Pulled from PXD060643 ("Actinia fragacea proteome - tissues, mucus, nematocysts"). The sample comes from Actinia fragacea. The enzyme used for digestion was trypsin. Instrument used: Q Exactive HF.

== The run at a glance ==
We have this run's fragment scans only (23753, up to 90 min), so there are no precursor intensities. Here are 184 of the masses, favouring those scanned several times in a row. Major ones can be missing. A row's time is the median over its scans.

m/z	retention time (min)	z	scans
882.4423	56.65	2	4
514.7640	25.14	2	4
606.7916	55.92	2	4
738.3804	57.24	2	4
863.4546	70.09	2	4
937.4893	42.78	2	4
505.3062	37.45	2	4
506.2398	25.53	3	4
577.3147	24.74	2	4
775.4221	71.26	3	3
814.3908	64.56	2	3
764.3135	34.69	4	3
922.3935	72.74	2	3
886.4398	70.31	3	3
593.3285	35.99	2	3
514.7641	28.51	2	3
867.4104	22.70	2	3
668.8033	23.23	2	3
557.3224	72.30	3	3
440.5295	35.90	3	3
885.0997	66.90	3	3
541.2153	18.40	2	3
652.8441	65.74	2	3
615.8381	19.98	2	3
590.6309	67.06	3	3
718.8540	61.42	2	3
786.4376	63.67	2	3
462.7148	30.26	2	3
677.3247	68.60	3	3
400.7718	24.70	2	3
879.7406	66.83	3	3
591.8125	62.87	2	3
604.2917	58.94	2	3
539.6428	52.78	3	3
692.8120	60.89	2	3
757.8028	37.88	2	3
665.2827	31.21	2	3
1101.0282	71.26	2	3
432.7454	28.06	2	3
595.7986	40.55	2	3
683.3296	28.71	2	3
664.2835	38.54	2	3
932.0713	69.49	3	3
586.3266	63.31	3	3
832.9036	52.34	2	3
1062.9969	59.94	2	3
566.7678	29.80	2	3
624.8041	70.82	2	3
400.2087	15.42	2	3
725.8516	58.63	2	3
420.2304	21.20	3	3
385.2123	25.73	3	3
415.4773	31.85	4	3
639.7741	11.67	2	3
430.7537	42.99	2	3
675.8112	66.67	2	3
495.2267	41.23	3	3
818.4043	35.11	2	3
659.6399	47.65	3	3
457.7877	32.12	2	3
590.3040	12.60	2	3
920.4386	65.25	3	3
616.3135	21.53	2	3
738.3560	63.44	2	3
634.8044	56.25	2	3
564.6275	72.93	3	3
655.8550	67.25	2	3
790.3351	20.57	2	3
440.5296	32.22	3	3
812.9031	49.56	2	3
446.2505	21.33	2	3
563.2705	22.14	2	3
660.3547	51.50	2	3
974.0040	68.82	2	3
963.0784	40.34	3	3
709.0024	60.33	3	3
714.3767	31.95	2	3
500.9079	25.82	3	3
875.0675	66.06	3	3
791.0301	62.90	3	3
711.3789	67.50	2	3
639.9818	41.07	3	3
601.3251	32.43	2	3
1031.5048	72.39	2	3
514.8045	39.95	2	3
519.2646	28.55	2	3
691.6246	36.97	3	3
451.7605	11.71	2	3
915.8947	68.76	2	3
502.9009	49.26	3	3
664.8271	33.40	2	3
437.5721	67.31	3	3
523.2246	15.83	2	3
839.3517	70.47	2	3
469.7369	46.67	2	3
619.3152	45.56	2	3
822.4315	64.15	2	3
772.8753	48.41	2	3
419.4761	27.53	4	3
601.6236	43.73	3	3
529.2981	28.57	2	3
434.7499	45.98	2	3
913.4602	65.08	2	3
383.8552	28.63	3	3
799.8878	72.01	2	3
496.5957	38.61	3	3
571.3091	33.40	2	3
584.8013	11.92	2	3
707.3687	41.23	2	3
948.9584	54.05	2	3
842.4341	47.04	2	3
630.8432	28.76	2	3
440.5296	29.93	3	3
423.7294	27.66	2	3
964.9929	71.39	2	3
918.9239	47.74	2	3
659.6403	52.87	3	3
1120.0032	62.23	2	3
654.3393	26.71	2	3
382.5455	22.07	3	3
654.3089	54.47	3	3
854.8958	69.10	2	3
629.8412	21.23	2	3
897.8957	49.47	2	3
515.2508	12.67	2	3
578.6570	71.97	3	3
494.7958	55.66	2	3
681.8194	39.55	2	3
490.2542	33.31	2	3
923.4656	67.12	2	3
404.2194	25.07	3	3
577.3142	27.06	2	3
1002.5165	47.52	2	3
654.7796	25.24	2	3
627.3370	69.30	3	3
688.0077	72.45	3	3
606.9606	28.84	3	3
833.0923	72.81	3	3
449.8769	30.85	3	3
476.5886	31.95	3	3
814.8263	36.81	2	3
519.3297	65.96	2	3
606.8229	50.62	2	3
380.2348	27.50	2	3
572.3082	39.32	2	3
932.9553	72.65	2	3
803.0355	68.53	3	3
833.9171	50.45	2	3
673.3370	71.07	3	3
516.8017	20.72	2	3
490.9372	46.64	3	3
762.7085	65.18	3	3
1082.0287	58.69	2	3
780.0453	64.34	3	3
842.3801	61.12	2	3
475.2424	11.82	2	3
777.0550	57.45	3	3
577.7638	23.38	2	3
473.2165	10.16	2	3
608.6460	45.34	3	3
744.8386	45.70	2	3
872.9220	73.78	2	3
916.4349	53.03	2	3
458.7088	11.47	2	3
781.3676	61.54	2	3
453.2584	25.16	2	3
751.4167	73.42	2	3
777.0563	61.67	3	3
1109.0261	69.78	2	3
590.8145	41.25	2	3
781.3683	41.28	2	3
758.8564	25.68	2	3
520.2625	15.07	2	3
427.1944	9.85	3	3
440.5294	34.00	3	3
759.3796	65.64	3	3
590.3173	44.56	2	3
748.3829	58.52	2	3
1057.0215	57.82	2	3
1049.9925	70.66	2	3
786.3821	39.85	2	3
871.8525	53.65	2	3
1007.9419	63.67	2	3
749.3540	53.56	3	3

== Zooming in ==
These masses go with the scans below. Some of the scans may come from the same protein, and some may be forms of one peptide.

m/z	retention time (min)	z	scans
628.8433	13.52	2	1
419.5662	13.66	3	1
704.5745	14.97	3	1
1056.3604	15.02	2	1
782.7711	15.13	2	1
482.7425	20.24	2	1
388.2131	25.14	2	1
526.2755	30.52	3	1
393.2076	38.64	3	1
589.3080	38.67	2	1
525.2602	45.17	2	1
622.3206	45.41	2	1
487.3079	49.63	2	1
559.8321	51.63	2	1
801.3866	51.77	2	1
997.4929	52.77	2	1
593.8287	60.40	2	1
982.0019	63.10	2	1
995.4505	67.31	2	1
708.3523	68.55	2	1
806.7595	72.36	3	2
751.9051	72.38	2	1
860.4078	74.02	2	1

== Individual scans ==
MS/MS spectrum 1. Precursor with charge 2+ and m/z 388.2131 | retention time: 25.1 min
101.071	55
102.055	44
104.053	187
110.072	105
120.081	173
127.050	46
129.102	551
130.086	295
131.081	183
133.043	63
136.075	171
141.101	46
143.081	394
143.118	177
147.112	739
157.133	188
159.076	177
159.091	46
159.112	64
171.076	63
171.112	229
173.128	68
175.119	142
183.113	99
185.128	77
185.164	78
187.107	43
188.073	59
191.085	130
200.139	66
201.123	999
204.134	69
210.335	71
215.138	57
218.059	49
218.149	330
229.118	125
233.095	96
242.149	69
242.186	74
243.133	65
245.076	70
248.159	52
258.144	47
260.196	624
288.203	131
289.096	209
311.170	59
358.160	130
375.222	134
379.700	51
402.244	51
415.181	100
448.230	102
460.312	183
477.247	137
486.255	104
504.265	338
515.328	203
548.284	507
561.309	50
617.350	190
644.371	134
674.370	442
Ranking:
#1 TGIEDLK | high
#2 SALEDLK | very low
Peak labels, assuming the first: 147.112 [y1+]; 260.196 [y2+]; 129.102 [y1-H2O+]; 674.370 [y6+]; 504.265 [y4+]; 130.086 [y1-NH3+]; 617.350 [y5+]; 131.081 [a2+]; 159.076 [b2+]; 375.222 [y3+]; 358.160 [int IED]; 486.255 [y4-H2O+]; 415.181 [int GIED]; 242.186 [y2-H2O+]; 379.700 [prec-NH3++]; 102.055 [Imm-E]

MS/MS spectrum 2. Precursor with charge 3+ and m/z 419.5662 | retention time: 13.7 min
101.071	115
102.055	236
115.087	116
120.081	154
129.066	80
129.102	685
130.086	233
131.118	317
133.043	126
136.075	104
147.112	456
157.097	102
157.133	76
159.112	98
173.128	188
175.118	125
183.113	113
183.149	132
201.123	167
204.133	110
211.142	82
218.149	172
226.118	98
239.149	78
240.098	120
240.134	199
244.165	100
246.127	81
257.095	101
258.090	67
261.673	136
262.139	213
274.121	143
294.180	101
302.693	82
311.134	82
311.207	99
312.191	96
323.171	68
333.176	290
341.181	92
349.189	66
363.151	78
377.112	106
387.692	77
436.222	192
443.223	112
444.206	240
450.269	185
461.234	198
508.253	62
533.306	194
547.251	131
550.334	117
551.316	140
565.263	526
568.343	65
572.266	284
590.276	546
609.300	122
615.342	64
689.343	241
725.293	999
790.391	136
Ranking:
#1 QKPLTVEQADK | very high
Peak labels: 129.102 [y1-H2O+]; 590.276 [y5+]; 147.112 [y1+]; 333.176 [y3+]; 572.266 [y5-H2O+]; 689.343 [y6+]; 444.206 [y4-NH3+]; 102.055 [Imm-E]; 130.086 [y1-NH3+]; 262.139 [y2+]; 240.134 [b2-NH3+]; 461.234 [y4+]; 450.269 [b4-NH3+]; 120.081 [b2-H2O++]; 551.316 [b5-NH3+]; 790.391 [y7+]; 550.334 [b5-H2O+]; 101.071 [a1+]; 443.223 [y4-H2O+]; 294.180 [int PLT-H2O]; 312.191 [int PLT]; 239.149 [b2-H2O+]; 568.343 [b5+]

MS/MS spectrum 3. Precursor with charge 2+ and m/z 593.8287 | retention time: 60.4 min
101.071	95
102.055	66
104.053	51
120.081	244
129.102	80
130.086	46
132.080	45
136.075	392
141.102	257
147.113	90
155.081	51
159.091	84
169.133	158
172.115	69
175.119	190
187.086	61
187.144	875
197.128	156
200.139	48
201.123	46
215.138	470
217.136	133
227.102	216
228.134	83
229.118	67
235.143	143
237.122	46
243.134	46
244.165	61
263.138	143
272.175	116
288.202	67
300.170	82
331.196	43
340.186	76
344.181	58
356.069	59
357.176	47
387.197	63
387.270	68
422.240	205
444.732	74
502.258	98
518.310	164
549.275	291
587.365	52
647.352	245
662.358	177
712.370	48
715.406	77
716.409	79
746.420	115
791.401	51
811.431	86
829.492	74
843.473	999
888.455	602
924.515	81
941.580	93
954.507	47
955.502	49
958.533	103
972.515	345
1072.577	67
Ranking:
#1 TLEPVEMVLR | very high
Peak labels: 843.473 [y7+]; 187.144 [a2+]; 215.138 [b2+]; 972.515 [y8+]; 647.352 [y5+]; 227.102 [int EP]; 422.240 [y7++]; 175.119 [y1+]; 518.310 [y4+]; 197.128 [b2-H2O+]; 746.420 [y6+]; 340.186 [int LEP]; 387.270 [y3+]; 229.118 [int VE]; 288.202 [y2+]; 102.055 [Imm-E]; 344.181 [b3+]; 104.053 [Imm-M]; 955.502 [y8-H2O+ iso1]; 954.507 [y8-H2O+]; 243.134 [int LE]; 201.123 [int VE-CO]

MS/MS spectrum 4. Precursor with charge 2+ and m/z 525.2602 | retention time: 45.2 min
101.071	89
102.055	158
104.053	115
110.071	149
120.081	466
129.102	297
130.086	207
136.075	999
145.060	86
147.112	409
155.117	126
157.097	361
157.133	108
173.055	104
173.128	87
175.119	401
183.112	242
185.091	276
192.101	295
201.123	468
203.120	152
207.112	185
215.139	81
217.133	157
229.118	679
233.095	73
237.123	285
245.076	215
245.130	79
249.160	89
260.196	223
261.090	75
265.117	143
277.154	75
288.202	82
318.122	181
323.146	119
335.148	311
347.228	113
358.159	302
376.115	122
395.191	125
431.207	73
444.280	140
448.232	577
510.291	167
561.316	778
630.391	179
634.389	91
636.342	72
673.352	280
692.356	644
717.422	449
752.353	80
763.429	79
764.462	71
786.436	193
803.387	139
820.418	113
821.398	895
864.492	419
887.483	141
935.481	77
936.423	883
Ranking:
#1 LDEMLLC[Carbamidomethyl]R | very high
Peak labels: 821.398 [y6+]; 936.423 [y7+]; 561.316 [y4+]; 229.118 [b2+]; 692.356 [y5+]; 448.232 [y3+]; 201.123 [a2+]; 175.119 [y1+]; 335.148 [y2+]; 358.159 [b3+]; 245.076 [int DE]; 318.122 [y2-NH3+]; 102.055 [Imm-E]; 803.387 [y6-H2O+]; 376.115 [int DEM]; 104.053 [Imm-M]; 245.130 [int ML]; 261.090 [int EM]; 233.095 [int EM-CO]; 431.207 [y3-NH3+]

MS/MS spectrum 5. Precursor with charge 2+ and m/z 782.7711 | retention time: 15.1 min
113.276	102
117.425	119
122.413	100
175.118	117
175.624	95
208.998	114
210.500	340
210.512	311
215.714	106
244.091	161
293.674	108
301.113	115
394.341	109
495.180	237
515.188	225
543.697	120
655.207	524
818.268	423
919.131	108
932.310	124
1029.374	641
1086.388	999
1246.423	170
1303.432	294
Ranking:
#1 SGSSC[Carbamidomethyl]GPNYC[Carbamidomethyl]C[Carbamidomethyl]C[Carbamidomethyl]R | very high
Peak labels: 1086.388 [y8+]; 1029.374 [y7+]; 655.207 [y4+]; 818.268 [y5+]; 495.180 [y3+]; 515.188 [y7++]; 1246.423 [y9+]; 932.310 [y6+]; 543.697 [y8++]; 175.118 [y1+]; 301.113 [b4-H2O+]

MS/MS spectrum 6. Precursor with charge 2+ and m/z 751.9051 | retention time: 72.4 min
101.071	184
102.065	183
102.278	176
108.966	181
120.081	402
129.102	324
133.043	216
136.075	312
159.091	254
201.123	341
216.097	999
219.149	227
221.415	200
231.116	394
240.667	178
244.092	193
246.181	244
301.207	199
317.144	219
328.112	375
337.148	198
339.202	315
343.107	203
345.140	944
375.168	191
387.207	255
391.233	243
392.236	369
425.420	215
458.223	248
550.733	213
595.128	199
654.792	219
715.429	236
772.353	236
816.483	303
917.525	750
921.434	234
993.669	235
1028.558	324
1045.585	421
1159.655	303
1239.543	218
Ranking:
#1 TNELQTTLENLVK | very high
Peak labels: 216.097 [b2+]; 345.140 [b3+]; 917.525 [y8+]; 1045.585 [y9+]; 328.112 [b3-NH3+]; 1028.558 [y9-NH3+]; 129.102 [y1-H2O+]; 816.483 [y7+]; 458.223 [b4+]; 246.181 [y2+]; 715.429 [y6+]; 317.144 [a3+]; 101.071 [Imm-Q]

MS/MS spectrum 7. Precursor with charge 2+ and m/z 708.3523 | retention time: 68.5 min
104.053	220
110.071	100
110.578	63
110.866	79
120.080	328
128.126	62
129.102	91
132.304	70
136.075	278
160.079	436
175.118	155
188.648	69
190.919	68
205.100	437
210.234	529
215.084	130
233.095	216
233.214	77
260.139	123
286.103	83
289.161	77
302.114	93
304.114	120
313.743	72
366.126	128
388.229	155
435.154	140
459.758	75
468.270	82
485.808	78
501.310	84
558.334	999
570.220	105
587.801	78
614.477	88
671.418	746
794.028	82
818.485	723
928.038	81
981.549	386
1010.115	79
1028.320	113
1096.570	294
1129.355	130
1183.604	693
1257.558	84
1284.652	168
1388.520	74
Ranking:
#1 MTSDYFLGLVNR | very high
Peak labels: 558.334 [y5+]; 671.418 [y6+]; 818.485 [y7+]; 1183.604 [y10+]; 205.100 [a2+]; 981.549 [y8+]; 120.080 [Imm-F]; 1096.570 [y9+]; 136.075 [Imm-Y]; 104.053 [Imm-M]; 233.095 [b2+]; 1284.652 [y11+]; 175.118 [y1+]; 388.229 [y3+]; 435.154 [b4+]; 215.084 [b2-H2O+]; 366.126 [int SDY]; 304.114 [int TSD]; 302.114 [b3-H2O+]; 501.310 [y4+]; 286.103 [int TSD-H2O]; 289.161 [y2+]

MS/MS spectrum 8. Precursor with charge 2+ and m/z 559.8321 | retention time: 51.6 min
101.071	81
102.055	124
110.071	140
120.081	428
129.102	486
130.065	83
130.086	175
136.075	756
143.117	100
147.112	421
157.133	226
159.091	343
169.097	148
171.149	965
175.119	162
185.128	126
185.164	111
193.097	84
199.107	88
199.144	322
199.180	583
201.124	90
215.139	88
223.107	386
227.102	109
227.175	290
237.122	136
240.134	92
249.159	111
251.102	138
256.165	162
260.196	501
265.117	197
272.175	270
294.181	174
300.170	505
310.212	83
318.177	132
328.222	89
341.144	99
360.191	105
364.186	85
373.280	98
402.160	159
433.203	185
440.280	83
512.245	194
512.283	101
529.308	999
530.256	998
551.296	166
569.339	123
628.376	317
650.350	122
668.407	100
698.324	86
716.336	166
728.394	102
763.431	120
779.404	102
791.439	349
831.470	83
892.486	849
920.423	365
Ranking:
#1 LLTYVPLGSR | high
Peak labels: 529.308 [y5+]; 892.486 [y8+]; 136.075 [Imm-Y]; 199.180 [a2+]; 791.439 [y7+]; 628.376 [y6+]; 227.175 [b2+]; 175.119 [y1+]; 360.191 [int YVP]; 512.283 [y5-NH3+]; 328.222 [b3+]; 364.186 [int TYV]; 310.212 [b3-H2O+]

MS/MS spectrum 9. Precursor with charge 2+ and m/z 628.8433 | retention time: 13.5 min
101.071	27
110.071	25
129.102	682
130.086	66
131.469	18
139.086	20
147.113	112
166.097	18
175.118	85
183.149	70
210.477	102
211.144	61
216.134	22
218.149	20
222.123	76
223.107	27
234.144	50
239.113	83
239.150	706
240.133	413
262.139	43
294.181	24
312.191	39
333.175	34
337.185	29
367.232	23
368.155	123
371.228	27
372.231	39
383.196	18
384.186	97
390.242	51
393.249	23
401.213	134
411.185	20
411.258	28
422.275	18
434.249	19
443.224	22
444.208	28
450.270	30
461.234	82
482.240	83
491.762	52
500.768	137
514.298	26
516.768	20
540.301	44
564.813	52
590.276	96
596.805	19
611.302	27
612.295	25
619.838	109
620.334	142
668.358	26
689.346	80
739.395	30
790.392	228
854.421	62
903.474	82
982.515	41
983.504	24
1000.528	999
The same neutral mass as scan 2, in a different charge state and at about the same time. Shared peaks include scan 2's y1+, y2+, y3+, y4+, y5+, y6+ and y7+.
Ranking:
#1 QKPLTVEQADK | very high
Peak labels: 1000.528 [y9+]; 239.150 [b2-H2O+]; 129.102 [y1-H2O+]; 240.133 [b2-NH3+]; 790.392 [y7+]; 620.334 [prec-NH3++]; 500.768 [y9++]; 147.113 [y1+]; 619.838 [prec-H2O++]; 590.276 [y5+]; 461.234 [y4+]; 903.474 [y8+]; 689.346 [y6+]; 183.149 [int PL-CO]; 130.086 [y1-NH3+]; 211.144 [int PL]; 564.813 [y10++]; 491.762 [y9-H2O++]; 540.301 [int PLTVE]; 262.139 [y2+]; 982.515 [y9-H2O+]; 312.191 [int PLT]; 333.175 [y3+]; 450.270 [b4-NH3+]; 337.185 [b3-NH3+]; 411.258 [int PLTV]; 444.208 [y4-NH3+]; 101.071 [a1+]; 668.358 [int PLTVEQ]; 983.504 [y9-NH3+]; 294.181 [int PLT-H2O]; 443.224 [y4-H2O+]

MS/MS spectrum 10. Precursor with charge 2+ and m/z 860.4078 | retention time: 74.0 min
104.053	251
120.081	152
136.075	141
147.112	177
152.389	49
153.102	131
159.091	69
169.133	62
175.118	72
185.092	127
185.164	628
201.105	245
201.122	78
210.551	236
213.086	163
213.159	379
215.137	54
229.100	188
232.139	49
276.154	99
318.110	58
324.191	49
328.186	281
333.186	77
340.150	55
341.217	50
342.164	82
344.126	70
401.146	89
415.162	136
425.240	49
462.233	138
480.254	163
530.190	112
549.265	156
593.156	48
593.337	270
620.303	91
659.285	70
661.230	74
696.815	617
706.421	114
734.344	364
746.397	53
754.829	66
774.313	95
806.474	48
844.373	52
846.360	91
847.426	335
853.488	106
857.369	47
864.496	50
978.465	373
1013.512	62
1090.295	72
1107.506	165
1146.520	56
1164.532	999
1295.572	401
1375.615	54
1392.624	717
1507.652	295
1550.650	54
Ranking:
#1 LVDPMGEMLNASWEK | very high
Peak labels: 1164.532 [y10+]; 1392.624 [y12+]; 185.164 [a2+]; 696.815 [y12++]; 1295.572 [y11+]; 213.159 [b2+]; 978.465 [y8+]; 734.344 [y6+]; 847.426 [y7+]; 1507.652 [y13+]; 328.186 [b3+]; 104.053 [Imm-M]; 201.105 [int PM-CO]; 229.100 [int PM]; 147.112 [y1+]; 1107.506 [y9+]; 213.086 [int DP]; 549.265 [y4+]; 462.233 [y3+]; 415.162 [int PMGE]; 185.092 [int DP-CO]; 276.154 [y2+]; 620.303 [y5+]; 401.146 [int DPMG]; 344.126 [int DPM]; 659.285 [int PMGEML]; 159.091 [Imm-W]; 318.110 [int MGE]; 1146.520 [y10-H2O+]; 425.240 [b4+]

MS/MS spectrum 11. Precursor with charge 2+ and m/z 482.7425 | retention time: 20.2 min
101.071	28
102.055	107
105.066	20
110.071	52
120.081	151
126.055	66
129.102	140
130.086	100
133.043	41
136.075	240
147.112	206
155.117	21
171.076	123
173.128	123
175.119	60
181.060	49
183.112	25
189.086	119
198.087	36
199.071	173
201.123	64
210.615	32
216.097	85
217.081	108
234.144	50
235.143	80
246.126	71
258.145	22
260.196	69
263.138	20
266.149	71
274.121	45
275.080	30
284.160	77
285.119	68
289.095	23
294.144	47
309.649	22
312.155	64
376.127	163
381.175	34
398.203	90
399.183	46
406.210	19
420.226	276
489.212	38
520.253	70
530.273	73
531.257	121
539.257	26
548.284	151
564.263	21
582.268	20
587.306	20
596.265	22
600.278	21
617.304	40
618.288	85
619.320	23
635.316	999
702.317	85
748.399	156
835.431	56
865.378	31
Ranking:
#1 ESISQC[Carbamidomethyl]IK | very high
Peak labels: 635.316 [y5+]; 420.226 [y3+]; 147.112 [y1+]; 199.071 [b2-H2O+]; 376.127 [int SQC[Carbamidomethyl]]; 748.399 [y6+]; 548.284 [y4+]; 129.102 [y1-H2O+]; 173.128 [int SI-CO]; 531.257 [y4-NH3+]; 189.086 [a2+]; 217.081 [b2+]; 102.055 [a1+]; 130.086 [y1-NH3+]; 618.288 [y5-NH3+]; 216.097 [int SQ]; 530.273 [y4-H2O+]; 246.126 [int C[Carbamidomethyl]I-CO]; 260.196 [y2+]; 312.155 [b3-H2O+]; 201.123 [int SI]; 835.431 [y7+]; 399.183 [b4-H2O+]; 274.121 [int C[Carbamidomethyl]I]; 133.043 [Imm-C(cam)]; 617.304 [y5-H2O+]; 489.212 [int ISQC[Carbamidomethyl]]; 198.087 [int SQ-H2O]; 101.071 [Imm-Q]; 183.112 [int SI-H2O]; 289.095 [int QC[Carbamidomethyl]]; 309.649 [y5-NH3++]

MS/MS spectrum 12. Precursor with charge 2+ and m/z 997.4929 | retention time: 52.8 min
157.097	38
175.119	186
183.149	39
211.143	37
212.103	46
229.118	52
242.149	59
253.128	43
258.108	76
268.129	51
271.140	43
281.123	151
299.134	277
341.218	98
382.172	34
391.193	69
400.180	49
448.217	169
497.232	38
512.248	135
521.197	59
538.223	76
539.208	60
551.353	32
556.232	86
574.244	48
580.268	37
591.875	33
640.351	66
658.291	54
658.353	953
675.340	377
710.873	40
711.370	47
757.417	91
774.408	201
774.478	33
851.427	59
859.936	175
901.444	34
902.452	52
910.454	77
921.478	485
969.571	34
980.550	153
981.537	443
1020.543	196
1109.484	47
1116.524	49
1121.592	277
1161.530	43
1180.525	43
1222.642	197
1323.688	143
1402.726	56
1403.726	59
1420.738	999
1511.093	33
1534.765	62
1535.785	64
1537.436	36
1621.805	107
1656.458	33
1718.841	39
Ranking:
#1 SSTPSNPTTTVFVGNITDR | very high
Peak labels: 1420.738 [y13+]; 921.478 [y8+]; 675.340 [y6+]; 299.134 [int PSN]; 1121.592 [y10+]; 774.408 [y7+]; 1222.642 [y11+]; 1020.543 [y9+]; 175.119 [y1+]; 859.936 [y16++]; 281.123 [int PSN-H2O]; 1323.688 [y12+]; 1621.805 [y15+]; 556.232 [b6-H2O+]; 910.454 [y17++]; 258.108 [b3-H2O+]; 391.193 [y3+]; 851.427 [y16-NH3++]; 1403.726 [y13-H2O+ iso1]; 1402.726 [y13-H2O+]; 400.180 [int TPSN]; 574.244 [b6+]; 711.370 [y13++ iso1]; 212.103 [int NP]; 271.140 [int VGN]; 710.873 [y13++]; 497.232 [int PSNPT]; 157.097 [int VG]

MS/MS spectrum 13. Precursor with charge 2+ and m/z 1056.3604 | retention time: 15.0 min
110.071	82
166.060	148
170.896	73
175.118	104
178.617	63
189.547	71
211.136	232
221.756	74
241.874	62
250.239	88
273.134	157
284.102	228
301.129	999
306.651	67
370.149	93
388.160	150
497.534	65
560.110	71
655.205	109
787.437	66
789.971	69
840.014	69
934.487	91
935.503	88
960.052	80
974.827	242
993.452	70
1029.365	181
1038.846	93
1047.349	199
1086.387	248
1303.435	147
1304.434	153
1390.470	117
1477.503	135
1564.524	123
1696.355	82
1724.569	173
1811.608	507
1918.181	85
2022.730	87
Against scan 5, the neutral mass is about 547.18 Da heavier. The peaks in common include that scan's y1+, y4+, y7+ and y8+.
Ranking:
#1 YHSC[Carbamidomethyl]SGSSC[Carbamidomethyl]GPNYC[Carbamidomethyl]C[Carbamidomethyl]C[Carbamidomethyl]R | high
Peak labels: 301.129 [b2+]; 1811.608 [y15+]; 1086.387 [y8+]; 974.827 [y16++]; 1047.349 [prec-H2O++]; 1029.365 [y7+]; 1724.569 [y14+]; 273.134 [a2+]; 388.160 [b3+]; 1477.503 [y12+]; 1564.524 [y13+]; 655.205 [y4+]; 175.118 [y1+]; 370.149 [b3-H2O+]; 110.071 [Imm-H]

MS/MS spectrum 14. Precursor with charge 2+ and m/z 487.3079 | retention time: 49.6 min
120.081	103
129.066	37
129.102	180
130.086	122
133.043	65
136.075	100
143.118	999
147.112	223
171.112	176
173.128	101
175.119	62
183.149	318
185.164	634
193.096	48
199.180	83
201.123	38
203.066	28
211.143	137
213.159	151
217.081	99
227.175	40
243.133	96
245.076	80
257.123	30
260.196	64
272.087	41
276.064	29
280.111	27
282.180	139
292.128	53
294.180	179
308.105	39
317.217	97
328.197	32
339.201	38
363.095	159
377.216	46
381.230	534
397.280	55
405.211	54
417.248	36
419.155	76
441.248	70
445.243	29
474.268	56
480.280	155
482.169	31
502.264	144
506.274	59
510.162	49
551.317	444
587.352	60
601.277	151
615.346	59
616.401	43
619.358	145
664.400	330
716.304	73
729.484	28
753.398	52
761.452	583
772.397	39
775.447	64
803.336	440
Ranking:
#1 LVPLAYGIK | very high
Peak labels: 185.164 [a2+]; 761.452 [y7+]; 381.230 [y7++]; 551.317 [y5+]; 664.400 [y6+]; 147.112 [y1+]; 129.102 [y1-H2O+]; 480.280 [y4+]; 213.159 [b2+]; 502.264 [int PLAYG]; 282.180 [int PLA]; 130.086 [y1-NH3+]; 136.075 [Imm-Y]; 317.217 [y3+]; 260.196 [y2+]; 615.346 [int PLAYGI]; 405.211 [int LAYG]; 292.128 [int AYG]; 445.243 [int PLAY]
Looks chimeric with: GLSDC[Carbamidomethyl]FFK [z=2] - 171.112 [b2+]; 294.180 [y2+]; 441.248 [y3+]; 601.277 [y4+]; 716.304 [y5+]; 803.336 [y6+]

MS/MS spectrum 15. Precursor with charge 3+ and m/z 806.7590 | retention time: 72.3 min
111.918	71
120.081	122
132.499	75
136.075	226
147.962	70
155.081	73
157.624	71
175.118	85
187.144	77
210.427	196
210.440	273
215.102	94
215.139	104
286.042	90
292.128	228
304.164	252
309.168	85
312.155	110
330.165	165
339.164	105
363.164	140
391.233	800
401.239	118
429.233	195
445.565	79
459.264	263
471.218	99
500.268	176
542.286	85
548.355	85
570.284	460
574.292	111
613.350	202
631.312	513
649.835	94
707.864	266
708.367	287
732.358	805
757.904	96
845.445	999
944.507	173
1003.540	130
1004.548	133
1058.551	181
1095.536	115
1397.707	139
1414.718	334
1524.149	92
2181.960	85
Ranking: unassigned

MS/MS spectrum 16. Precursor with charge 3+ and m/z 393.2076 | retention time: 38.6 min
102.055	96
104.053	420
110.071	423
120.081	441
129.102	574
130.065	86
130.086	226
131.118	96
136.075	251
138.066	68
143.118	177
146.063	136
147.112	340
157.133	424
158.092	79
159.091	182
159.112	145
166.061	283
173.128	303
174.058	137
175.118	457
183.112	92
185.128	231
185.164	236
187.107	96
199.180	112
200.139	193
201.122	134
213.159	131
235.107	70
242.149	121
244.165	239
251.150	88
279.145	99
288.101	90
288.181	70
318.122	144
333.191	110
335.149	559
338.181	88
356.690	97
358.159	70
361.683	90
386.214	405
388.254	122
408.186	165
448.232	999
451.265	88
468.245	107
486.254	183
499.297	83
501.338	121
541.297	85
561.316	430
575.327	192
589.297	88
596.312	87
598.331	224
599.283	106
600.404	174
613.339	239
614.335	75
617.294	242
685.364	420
Compared with scan 4, this peptide measures about 128.10 Da heavier. Recurring here: scan 4's y1+, y2+, y3+ and y4+. Moved by the same mass: that scan's b3+ to 486.254 (b4+ here).
Ranking:
#1 KLDEMLLC[Carbamidomethyl]R | very high
Peak labels: 448.232 [y3+]; 335.149 [y2+]; 175.118 [y1+]; 561.316 [y4+]; 104.053 [Imm-M]; 617.294 [b5+]; 486.254 [b4+]; 318.122 [y2-NH3+]; 468.245 [b4-H2O+]; 599.283 [b5-H2O+]; 356.690 [b6-H2O++]; 102.055 [Imm-E]; 589.297 [a5+]; 158.092 [y1-NH3+]; 358.159 [int LDE]

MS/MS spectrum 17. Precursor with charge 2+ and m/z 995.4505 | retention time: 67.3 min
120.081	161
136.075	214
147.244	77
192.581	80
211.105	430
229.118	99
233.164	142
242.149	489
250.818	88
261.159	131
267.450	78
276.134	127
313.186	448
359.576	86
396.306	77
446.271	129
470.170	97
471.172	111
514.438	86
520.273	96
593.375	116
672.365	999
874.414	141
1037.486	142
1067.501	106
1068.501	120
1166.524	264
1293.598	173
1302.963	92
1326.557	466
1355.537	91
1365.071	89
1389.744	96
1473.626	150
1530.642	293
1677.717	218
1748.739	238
Ranking:
#1 LQAFGFC[Carbamidomethyl]EYSDPEASLR | very high
Peak labels: 672.365 [y6+]; 242.149 [b2+]; 1326.557 [y11+]; 313.186 [b3+]; 1530.642 [y13+]; 1166.524 [y10+]; 1748.739 [y15+]; 1677.717 [y14+]; 136.075 [Imm-Y]; 120.081 [Imm-F]; 1473.626 [y12+]; 1037.486 [y9+]; 446.271 [y4+]; 276.134 [int AFG]

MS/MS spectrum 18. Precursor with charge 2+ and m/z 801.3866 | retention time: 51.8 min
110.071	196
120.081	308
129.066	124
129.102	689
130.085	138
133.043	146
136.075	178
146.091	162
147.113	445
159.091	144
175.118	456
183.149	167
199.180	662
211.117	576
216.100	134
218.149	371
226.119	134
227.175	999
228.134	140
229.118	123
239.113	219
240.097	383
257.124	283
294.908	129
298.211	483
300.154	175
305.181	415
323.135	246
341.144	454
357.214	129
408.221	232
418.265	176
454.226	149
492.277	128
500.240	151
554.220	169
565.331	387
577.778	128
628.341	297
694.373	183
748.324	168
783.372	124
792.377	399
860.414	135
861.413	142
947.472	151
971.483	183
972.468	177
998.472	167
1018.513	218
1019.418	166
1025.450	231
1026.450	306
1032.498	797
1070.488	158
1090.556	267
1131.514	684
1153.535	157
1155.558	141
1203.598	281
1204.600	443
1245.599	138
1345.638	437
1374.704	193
Ranking:
#1 QQTLC[Carbamidomethyl]NYEFLSAK | very high
Peak labels: 129.102 [y1-H2O+]; 1131.514 [y9+]; 341.144 [b3-NH3+]; 147.113 [y1+]; 1345.638 [y11+]; 305.181 [y3+]; 792.377 [prec-H2O++]; 565.331 [y5+]; 240.097 [b2-NH3+]; 218.149 [y2+]; 120.081 [Imm-F]; 257.124 [b2+]; 239.113 [b2-H2O+]; 694.373 [y6+]; 971.483 [y8+]; 136.075 [Imm-Y]; 418.265 [y4+]; 554.220 [int NYEF]; 1019.418 [b8-H2O+]; 454.226 [b4-NH3+]; 133.043 [Imm-C(cam)]; 130.085 [y1-NH3+]

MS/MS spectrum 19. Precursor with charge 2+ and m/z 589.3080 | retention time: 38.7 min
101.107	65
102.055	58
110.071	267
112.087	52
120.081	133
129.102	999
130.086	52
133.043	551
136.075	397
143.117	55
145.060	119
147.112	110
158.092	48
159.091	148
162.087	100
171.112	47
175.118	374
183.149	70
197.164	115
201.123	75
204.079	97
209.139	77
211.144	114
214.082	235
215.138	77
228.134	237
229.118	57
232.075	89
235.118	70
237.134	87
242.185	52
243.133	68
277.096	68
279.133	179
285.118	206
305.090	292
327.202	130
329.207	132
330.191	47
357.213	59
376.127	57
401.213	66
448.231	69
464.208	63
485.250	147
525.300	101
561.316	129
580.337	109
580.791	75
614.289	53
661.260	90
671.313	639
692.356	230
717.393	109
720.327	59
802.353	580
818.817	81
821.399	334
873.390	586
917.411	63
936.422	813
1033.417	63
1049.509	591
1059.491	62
Same neutral mass as scan 16, at another charge and at about the same time. The peaks in common include scan 16's y1+, y3+ and y4+.
Ranking:
#1 KLDEMLLC[Carbamidomethyl]R | very high
Peak labels: 936.422 [y7+]; 1049.509 [y8+]; 133.043 [Imm-C(cam)]; 175.118 [y1+]; 821.399 [y6+]; 692.356 [y5+]; 561.316 [y4+]; 580.791 [prec-NH3++]; 235.118 [b4-NH3++]; 448.231 [y3+]; 101.107 [a1+]; 357.213 [b3+]; 102.055 [Imm-E]; 112.087 [Imm-R-NH3]; 242.185 [b2+]; 158.092 [y1-NH3+]

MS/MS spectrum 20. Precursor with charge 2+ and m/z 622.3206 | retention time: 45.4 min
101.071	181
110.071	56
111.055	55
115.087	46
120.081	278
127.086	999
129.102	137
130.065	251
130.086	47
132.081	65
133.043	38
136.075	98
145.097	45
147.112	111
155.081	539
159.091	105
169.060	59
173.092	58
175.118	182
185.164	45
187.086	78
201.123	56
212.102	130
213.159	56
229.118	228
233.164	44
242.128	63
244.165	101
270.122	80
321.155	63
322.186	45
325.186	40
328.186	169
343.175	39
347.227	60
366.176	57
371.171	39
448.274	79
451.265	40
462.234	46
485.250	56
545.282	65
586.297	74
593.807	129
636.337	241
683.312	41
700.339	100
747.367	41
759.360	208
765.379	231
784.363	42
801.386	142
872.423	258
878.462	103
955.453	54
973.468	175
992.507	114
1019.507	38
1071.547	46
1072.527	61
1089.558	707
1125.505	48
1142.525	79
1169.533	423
Ranking:
#1 GPPNIEGMTSLK | very high
Peak labels: 127.086 [a2+]; 1089.558 [y10+]; 155.081 [b2+]; 636.337 [y6+]; 765.379 [y7+]; 129.102 [y1-H2O+]; 212.102 [int PN]; 593.807 [y11++]; 992.507 [y9+]; 147.112 [y1+]; 878.462 [y8+]; 448.274 [y4+]; 545.282 [y10++]; 1072.527 [y10-NH3+]; 347.227 [y3+]; 366.176 [b4+]; 201.123 [int SL]; 130.086 [y1-NH3+]; 1071.547 [y10-H2O+]; 462.234 [b5-NH3+]; 747.367 [y7-H2O+]; 325.186 [int PNI]

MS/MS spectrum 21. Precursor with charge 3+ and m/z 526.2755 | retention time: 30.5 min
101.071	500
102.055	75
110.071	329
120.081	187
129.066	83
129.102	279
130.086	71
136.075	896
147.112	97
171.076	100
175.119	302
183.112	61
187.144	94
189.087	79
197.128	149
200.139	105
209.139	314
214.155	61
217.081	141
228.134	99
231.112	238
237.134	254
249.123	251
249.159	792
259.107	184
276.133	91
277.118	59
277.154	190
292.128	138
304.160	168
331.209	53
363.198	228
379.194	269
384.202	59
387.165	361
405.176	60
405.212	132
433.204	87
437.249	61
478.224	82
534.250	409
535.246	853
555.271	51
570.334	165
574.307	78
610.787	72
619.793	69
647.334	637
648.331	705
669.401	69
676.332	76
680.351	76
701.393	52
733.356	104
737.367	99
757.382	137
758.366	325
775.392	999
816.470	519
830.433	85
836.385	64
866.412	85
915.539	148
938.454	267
Ranking: unidentified

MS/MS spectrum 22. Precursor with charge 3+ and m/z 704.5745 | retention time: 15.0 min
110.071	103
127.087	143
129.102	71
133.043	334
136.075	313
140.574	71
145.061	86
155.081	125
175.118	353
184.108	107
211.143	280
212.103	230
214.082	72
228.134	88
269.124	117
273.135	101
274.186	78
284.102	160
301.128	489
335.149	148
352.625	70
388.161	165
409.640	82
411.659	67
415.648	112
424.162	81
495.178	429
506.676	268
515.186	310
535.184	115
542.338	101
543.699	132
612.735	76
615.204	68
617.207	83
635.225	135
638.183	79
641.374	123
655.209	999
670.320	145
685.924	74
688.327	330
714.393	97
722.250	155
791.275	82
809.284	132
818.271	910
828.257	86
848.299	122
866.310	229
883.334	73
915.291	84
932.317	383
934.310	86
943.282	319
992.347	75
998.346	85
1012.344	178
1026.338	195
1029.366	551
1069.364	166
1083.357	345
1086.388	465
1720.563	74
The same neutral mass as scan 13, at another charge and at about the same time. The peaks in common include that scan's b2+, b3+, y1+, y4+, y7+ and y8+.
Ranking:
#1 YHSC[Carbamidomethyl]SGSSC[Carbamidomethyl]GPNYC[Carbamidomethyl]C[Carbamidomethyl]C[Carbamidomethyl]R | high
Peak labels: 655.209 [y4+]; 818.271 [y5+]; 1029.366 [y7+]; 301.128 [b2+]; 1086.388 [y8+]; 495.178 [y3+]; 932.317 [y6+]; 175.118 [y1+]; 1083.357 [b10+]; 133.043 [Imm-C(cam)]; 136.075 [Imm-Y]; 515.186 [y7++]; 506.676 [y7-NH3++]; 212.103 [int PN]; 866.310 [b8+]; 1026.338 [b9+]; 1012.344 [y7-NH3+]; 1069.364 [y8-NH3+]; 388.161 [b3+]; 335.149 [y2+]; 127.087 [int GP-CO]; 635.225 [b5+]; 543.699 [y8++]; 809.284 [b14++]; 155.081 [int GP]; 848.299 [b8-H2O+]; 269.124 [int GPN]; 535.184 [y8-NH3++]; 184.108 [int PN-CO]; 110.071 [Imm-H]; 273.135 [a2+]; 145.061 [int SG]; 998.346 [a9+]; 915.291 [y6-NH3+]; 617.207 [b5-H2O+]; 409.640 [y5++]; 638.183 [y4-NH3+]; 615.204 [y9-NH3++]

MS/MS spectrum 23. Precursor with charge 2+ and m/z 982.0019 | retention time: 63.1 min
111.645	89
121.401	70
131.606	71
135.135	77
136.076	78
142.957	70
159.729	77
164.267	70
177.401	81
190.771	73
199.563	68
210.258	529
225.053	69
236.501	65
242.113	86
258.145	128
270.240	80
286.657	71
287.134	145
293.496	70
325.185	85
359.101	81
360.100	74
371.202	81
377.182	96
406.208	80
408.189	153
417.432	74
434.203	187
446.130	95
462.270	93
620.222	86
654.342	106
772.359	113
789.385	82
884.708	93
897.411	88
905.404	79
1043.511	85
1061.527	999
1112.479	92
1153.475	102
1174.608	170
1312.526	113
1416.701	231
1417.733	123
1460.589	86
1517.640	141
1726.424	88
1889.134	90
Ranking:
#1 TGQFINQIPSENLLTC[Carbamidomethyl]K | high
Peak labels: 1061.527 [y9+]; 1416.701 [y12+]; 434.203 [b4+]; 1174.608 [y10+]; 408.189 [y3+]; 287.134 [b3+]; 772.359 [b7-NH3+]; 654.342 [int PSENLL]; 1043.511 [y9-H2O+]; 789.385 [b7+]; 406.208 [a4+]

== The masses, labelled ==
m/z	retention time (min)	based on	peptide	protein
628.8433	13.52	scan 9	QKPLTVEQADK	Cdc42 homolog (A0A6P8IQH7)
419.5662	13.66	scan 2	QKPLTVEQADK	Cdc42 homolog (A0A6P8IQH7)
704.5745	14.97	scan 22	YHSC[Carbamidomethyl]SGSSC[Carbamidomethyl]GPNYC[Carbamidomethyl]C[Carbamidomethyl]C[Carbamidomethyl]R	Uncharacterized protein LOC116305687 (A0A6P8IWL1)
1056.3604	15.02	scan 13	YHSC[Carbamidomethyl]SGSSC[Carbamidomethyl]GPNYC[Carbamidomethyl]C[Carbamidomethyl]C[Carbamidomethyl]R	Uncharacterized protein LOC116305687 (A0A6P8IWL1)
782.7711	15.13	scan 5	SGSSC[Carbamidomethyl]GPNYC[Carbamidomethyl]C[Carbamidomethyl]C[Carbamidomethyl]R	Uncharacterized protein LOC116305687 (A0A6P8IWL1)
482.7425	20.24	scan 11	ESISQC[Carbamidomethyl]IK	ATP synthase subunit b (A0A6P8HAR8)
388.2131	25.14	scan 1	TGIEDLK	Serine/arginine-rich splicing factor 2-like isoform X1 (A0A6P8HQG3)
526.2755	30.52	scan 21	unlabelled	-
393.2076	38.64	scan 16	KLDEMLLC[Carbamidomethyl]R	ATP synthase subunit b (A0A6P8HAR8)
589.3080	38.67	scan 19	KLDEMLLC[Carbamidomethyl]R	ATP synthase subunit b (A0A6P8HAR8)
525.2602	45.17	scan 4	LDEMLLC[Carbamidomethyl]R	ATP synthase subunit b (A0A6P8HAR8)
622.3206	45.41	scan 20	GPPNIEGMTSLK	Serine/arginine-rich splicing factor 2-like isoform X1 (A0A6P8HQG3)
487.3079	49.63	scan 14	LVPLAYGIK	Elongation factor 1-beta (A0A6P8HZ19)
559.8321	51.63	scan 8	LLTYVPLGSR	NACHT and WD repeat domain-containing protein 2-like (A0A6P8HIB2)
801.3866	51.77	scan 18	QQTLC[Carbamidomethyl]NYEFLSAK	NACHT and WD repeat domain-containing protein 2-like (A0A6P8HIB2)
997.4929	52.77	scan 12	SSTPSNPTTTVFVGNITDR	RNA-binding protein 25-like isoform X1 (A0A6P8IG14)
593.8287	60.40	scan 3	TLEPVEMVLR	Formin-like protein 2 isoform X1 (A0A6P8HLQ5)
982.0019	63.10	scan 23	TGQFINQIPSENLLTC[Carbamidomethyl]K	Tubulin--tyrosine ligase-like protein 12 (A0A6P8HWM6)
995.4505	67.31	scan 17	LQAFGFC[Carbamidomethyl]EYSDPEASLR	RNA-binding protein 25-like isoform X1 (A0A6P8IG14)
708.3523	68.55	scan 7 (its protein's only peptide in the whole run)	MTSDYFLGLVNR	Sulfhydryl oxidase (A0A6P8I870) (rests on one peptide)
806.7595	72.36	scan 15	unlabelled	-
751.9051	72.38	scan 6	TNELQTTLENLVK	Formin-like protein 2 isoform X1 (A0A6P8HLQ5)
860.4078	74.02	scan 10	LVDPMGEMLNASWEK	Phosphoacetylglucosamine mutase (A0A6P8HDY1)

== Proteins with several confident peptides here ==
- Scans 1 and 20: 2 peptides of Serine/arginine-rich splicing factor 2-like isoform X1 (LOC116295053, A0A6P8HQG3, Actinia tenebrosa). These scans cover residues 8-19 and 27-33 of its 235 residues.
- Scans 3 and 6: 2 peptides of Formin-like protein 2 isoform X1 (LOC116292670, A0A6P8HLQ5, Actinia tenebrosa). These scans cover residues 143-152 and 448-460 of its 949 residues.
- Scans 4, 11, 16 and 19: 3 peptides of ATP synthase subunit b (LOC116289909, A0A6P8HAR8, Actinia tenebrosa). These scans cover residues 146-154 and 225-232 of its 241 residues.
- Scans 5, 13 and 22: 2 peptides of Uncharacterized protein LOC116305687 (LOC116305687, A0A6P8IWL1, Actinia tenebrosa). These scans cover residues 140-156 of its 160 residues.
- Scans 8 and 18: 2 peptides of NACHT and WD repeat domain-containing protein 2-like (LOC116289499, A0A6P8HIB2, Actinia tenebrosa). These scans cover residues 1026-1038 and 1746-1755 of its 1851 residues.
- Scans 12 and 17: 2 peptides of RNA-binding protein 25-like isoform X1 (LOC116300854, A0A6P8IG14, Actinia tenebrosa). These scans cover residues 119-137 and 166-182 of its 799 residues.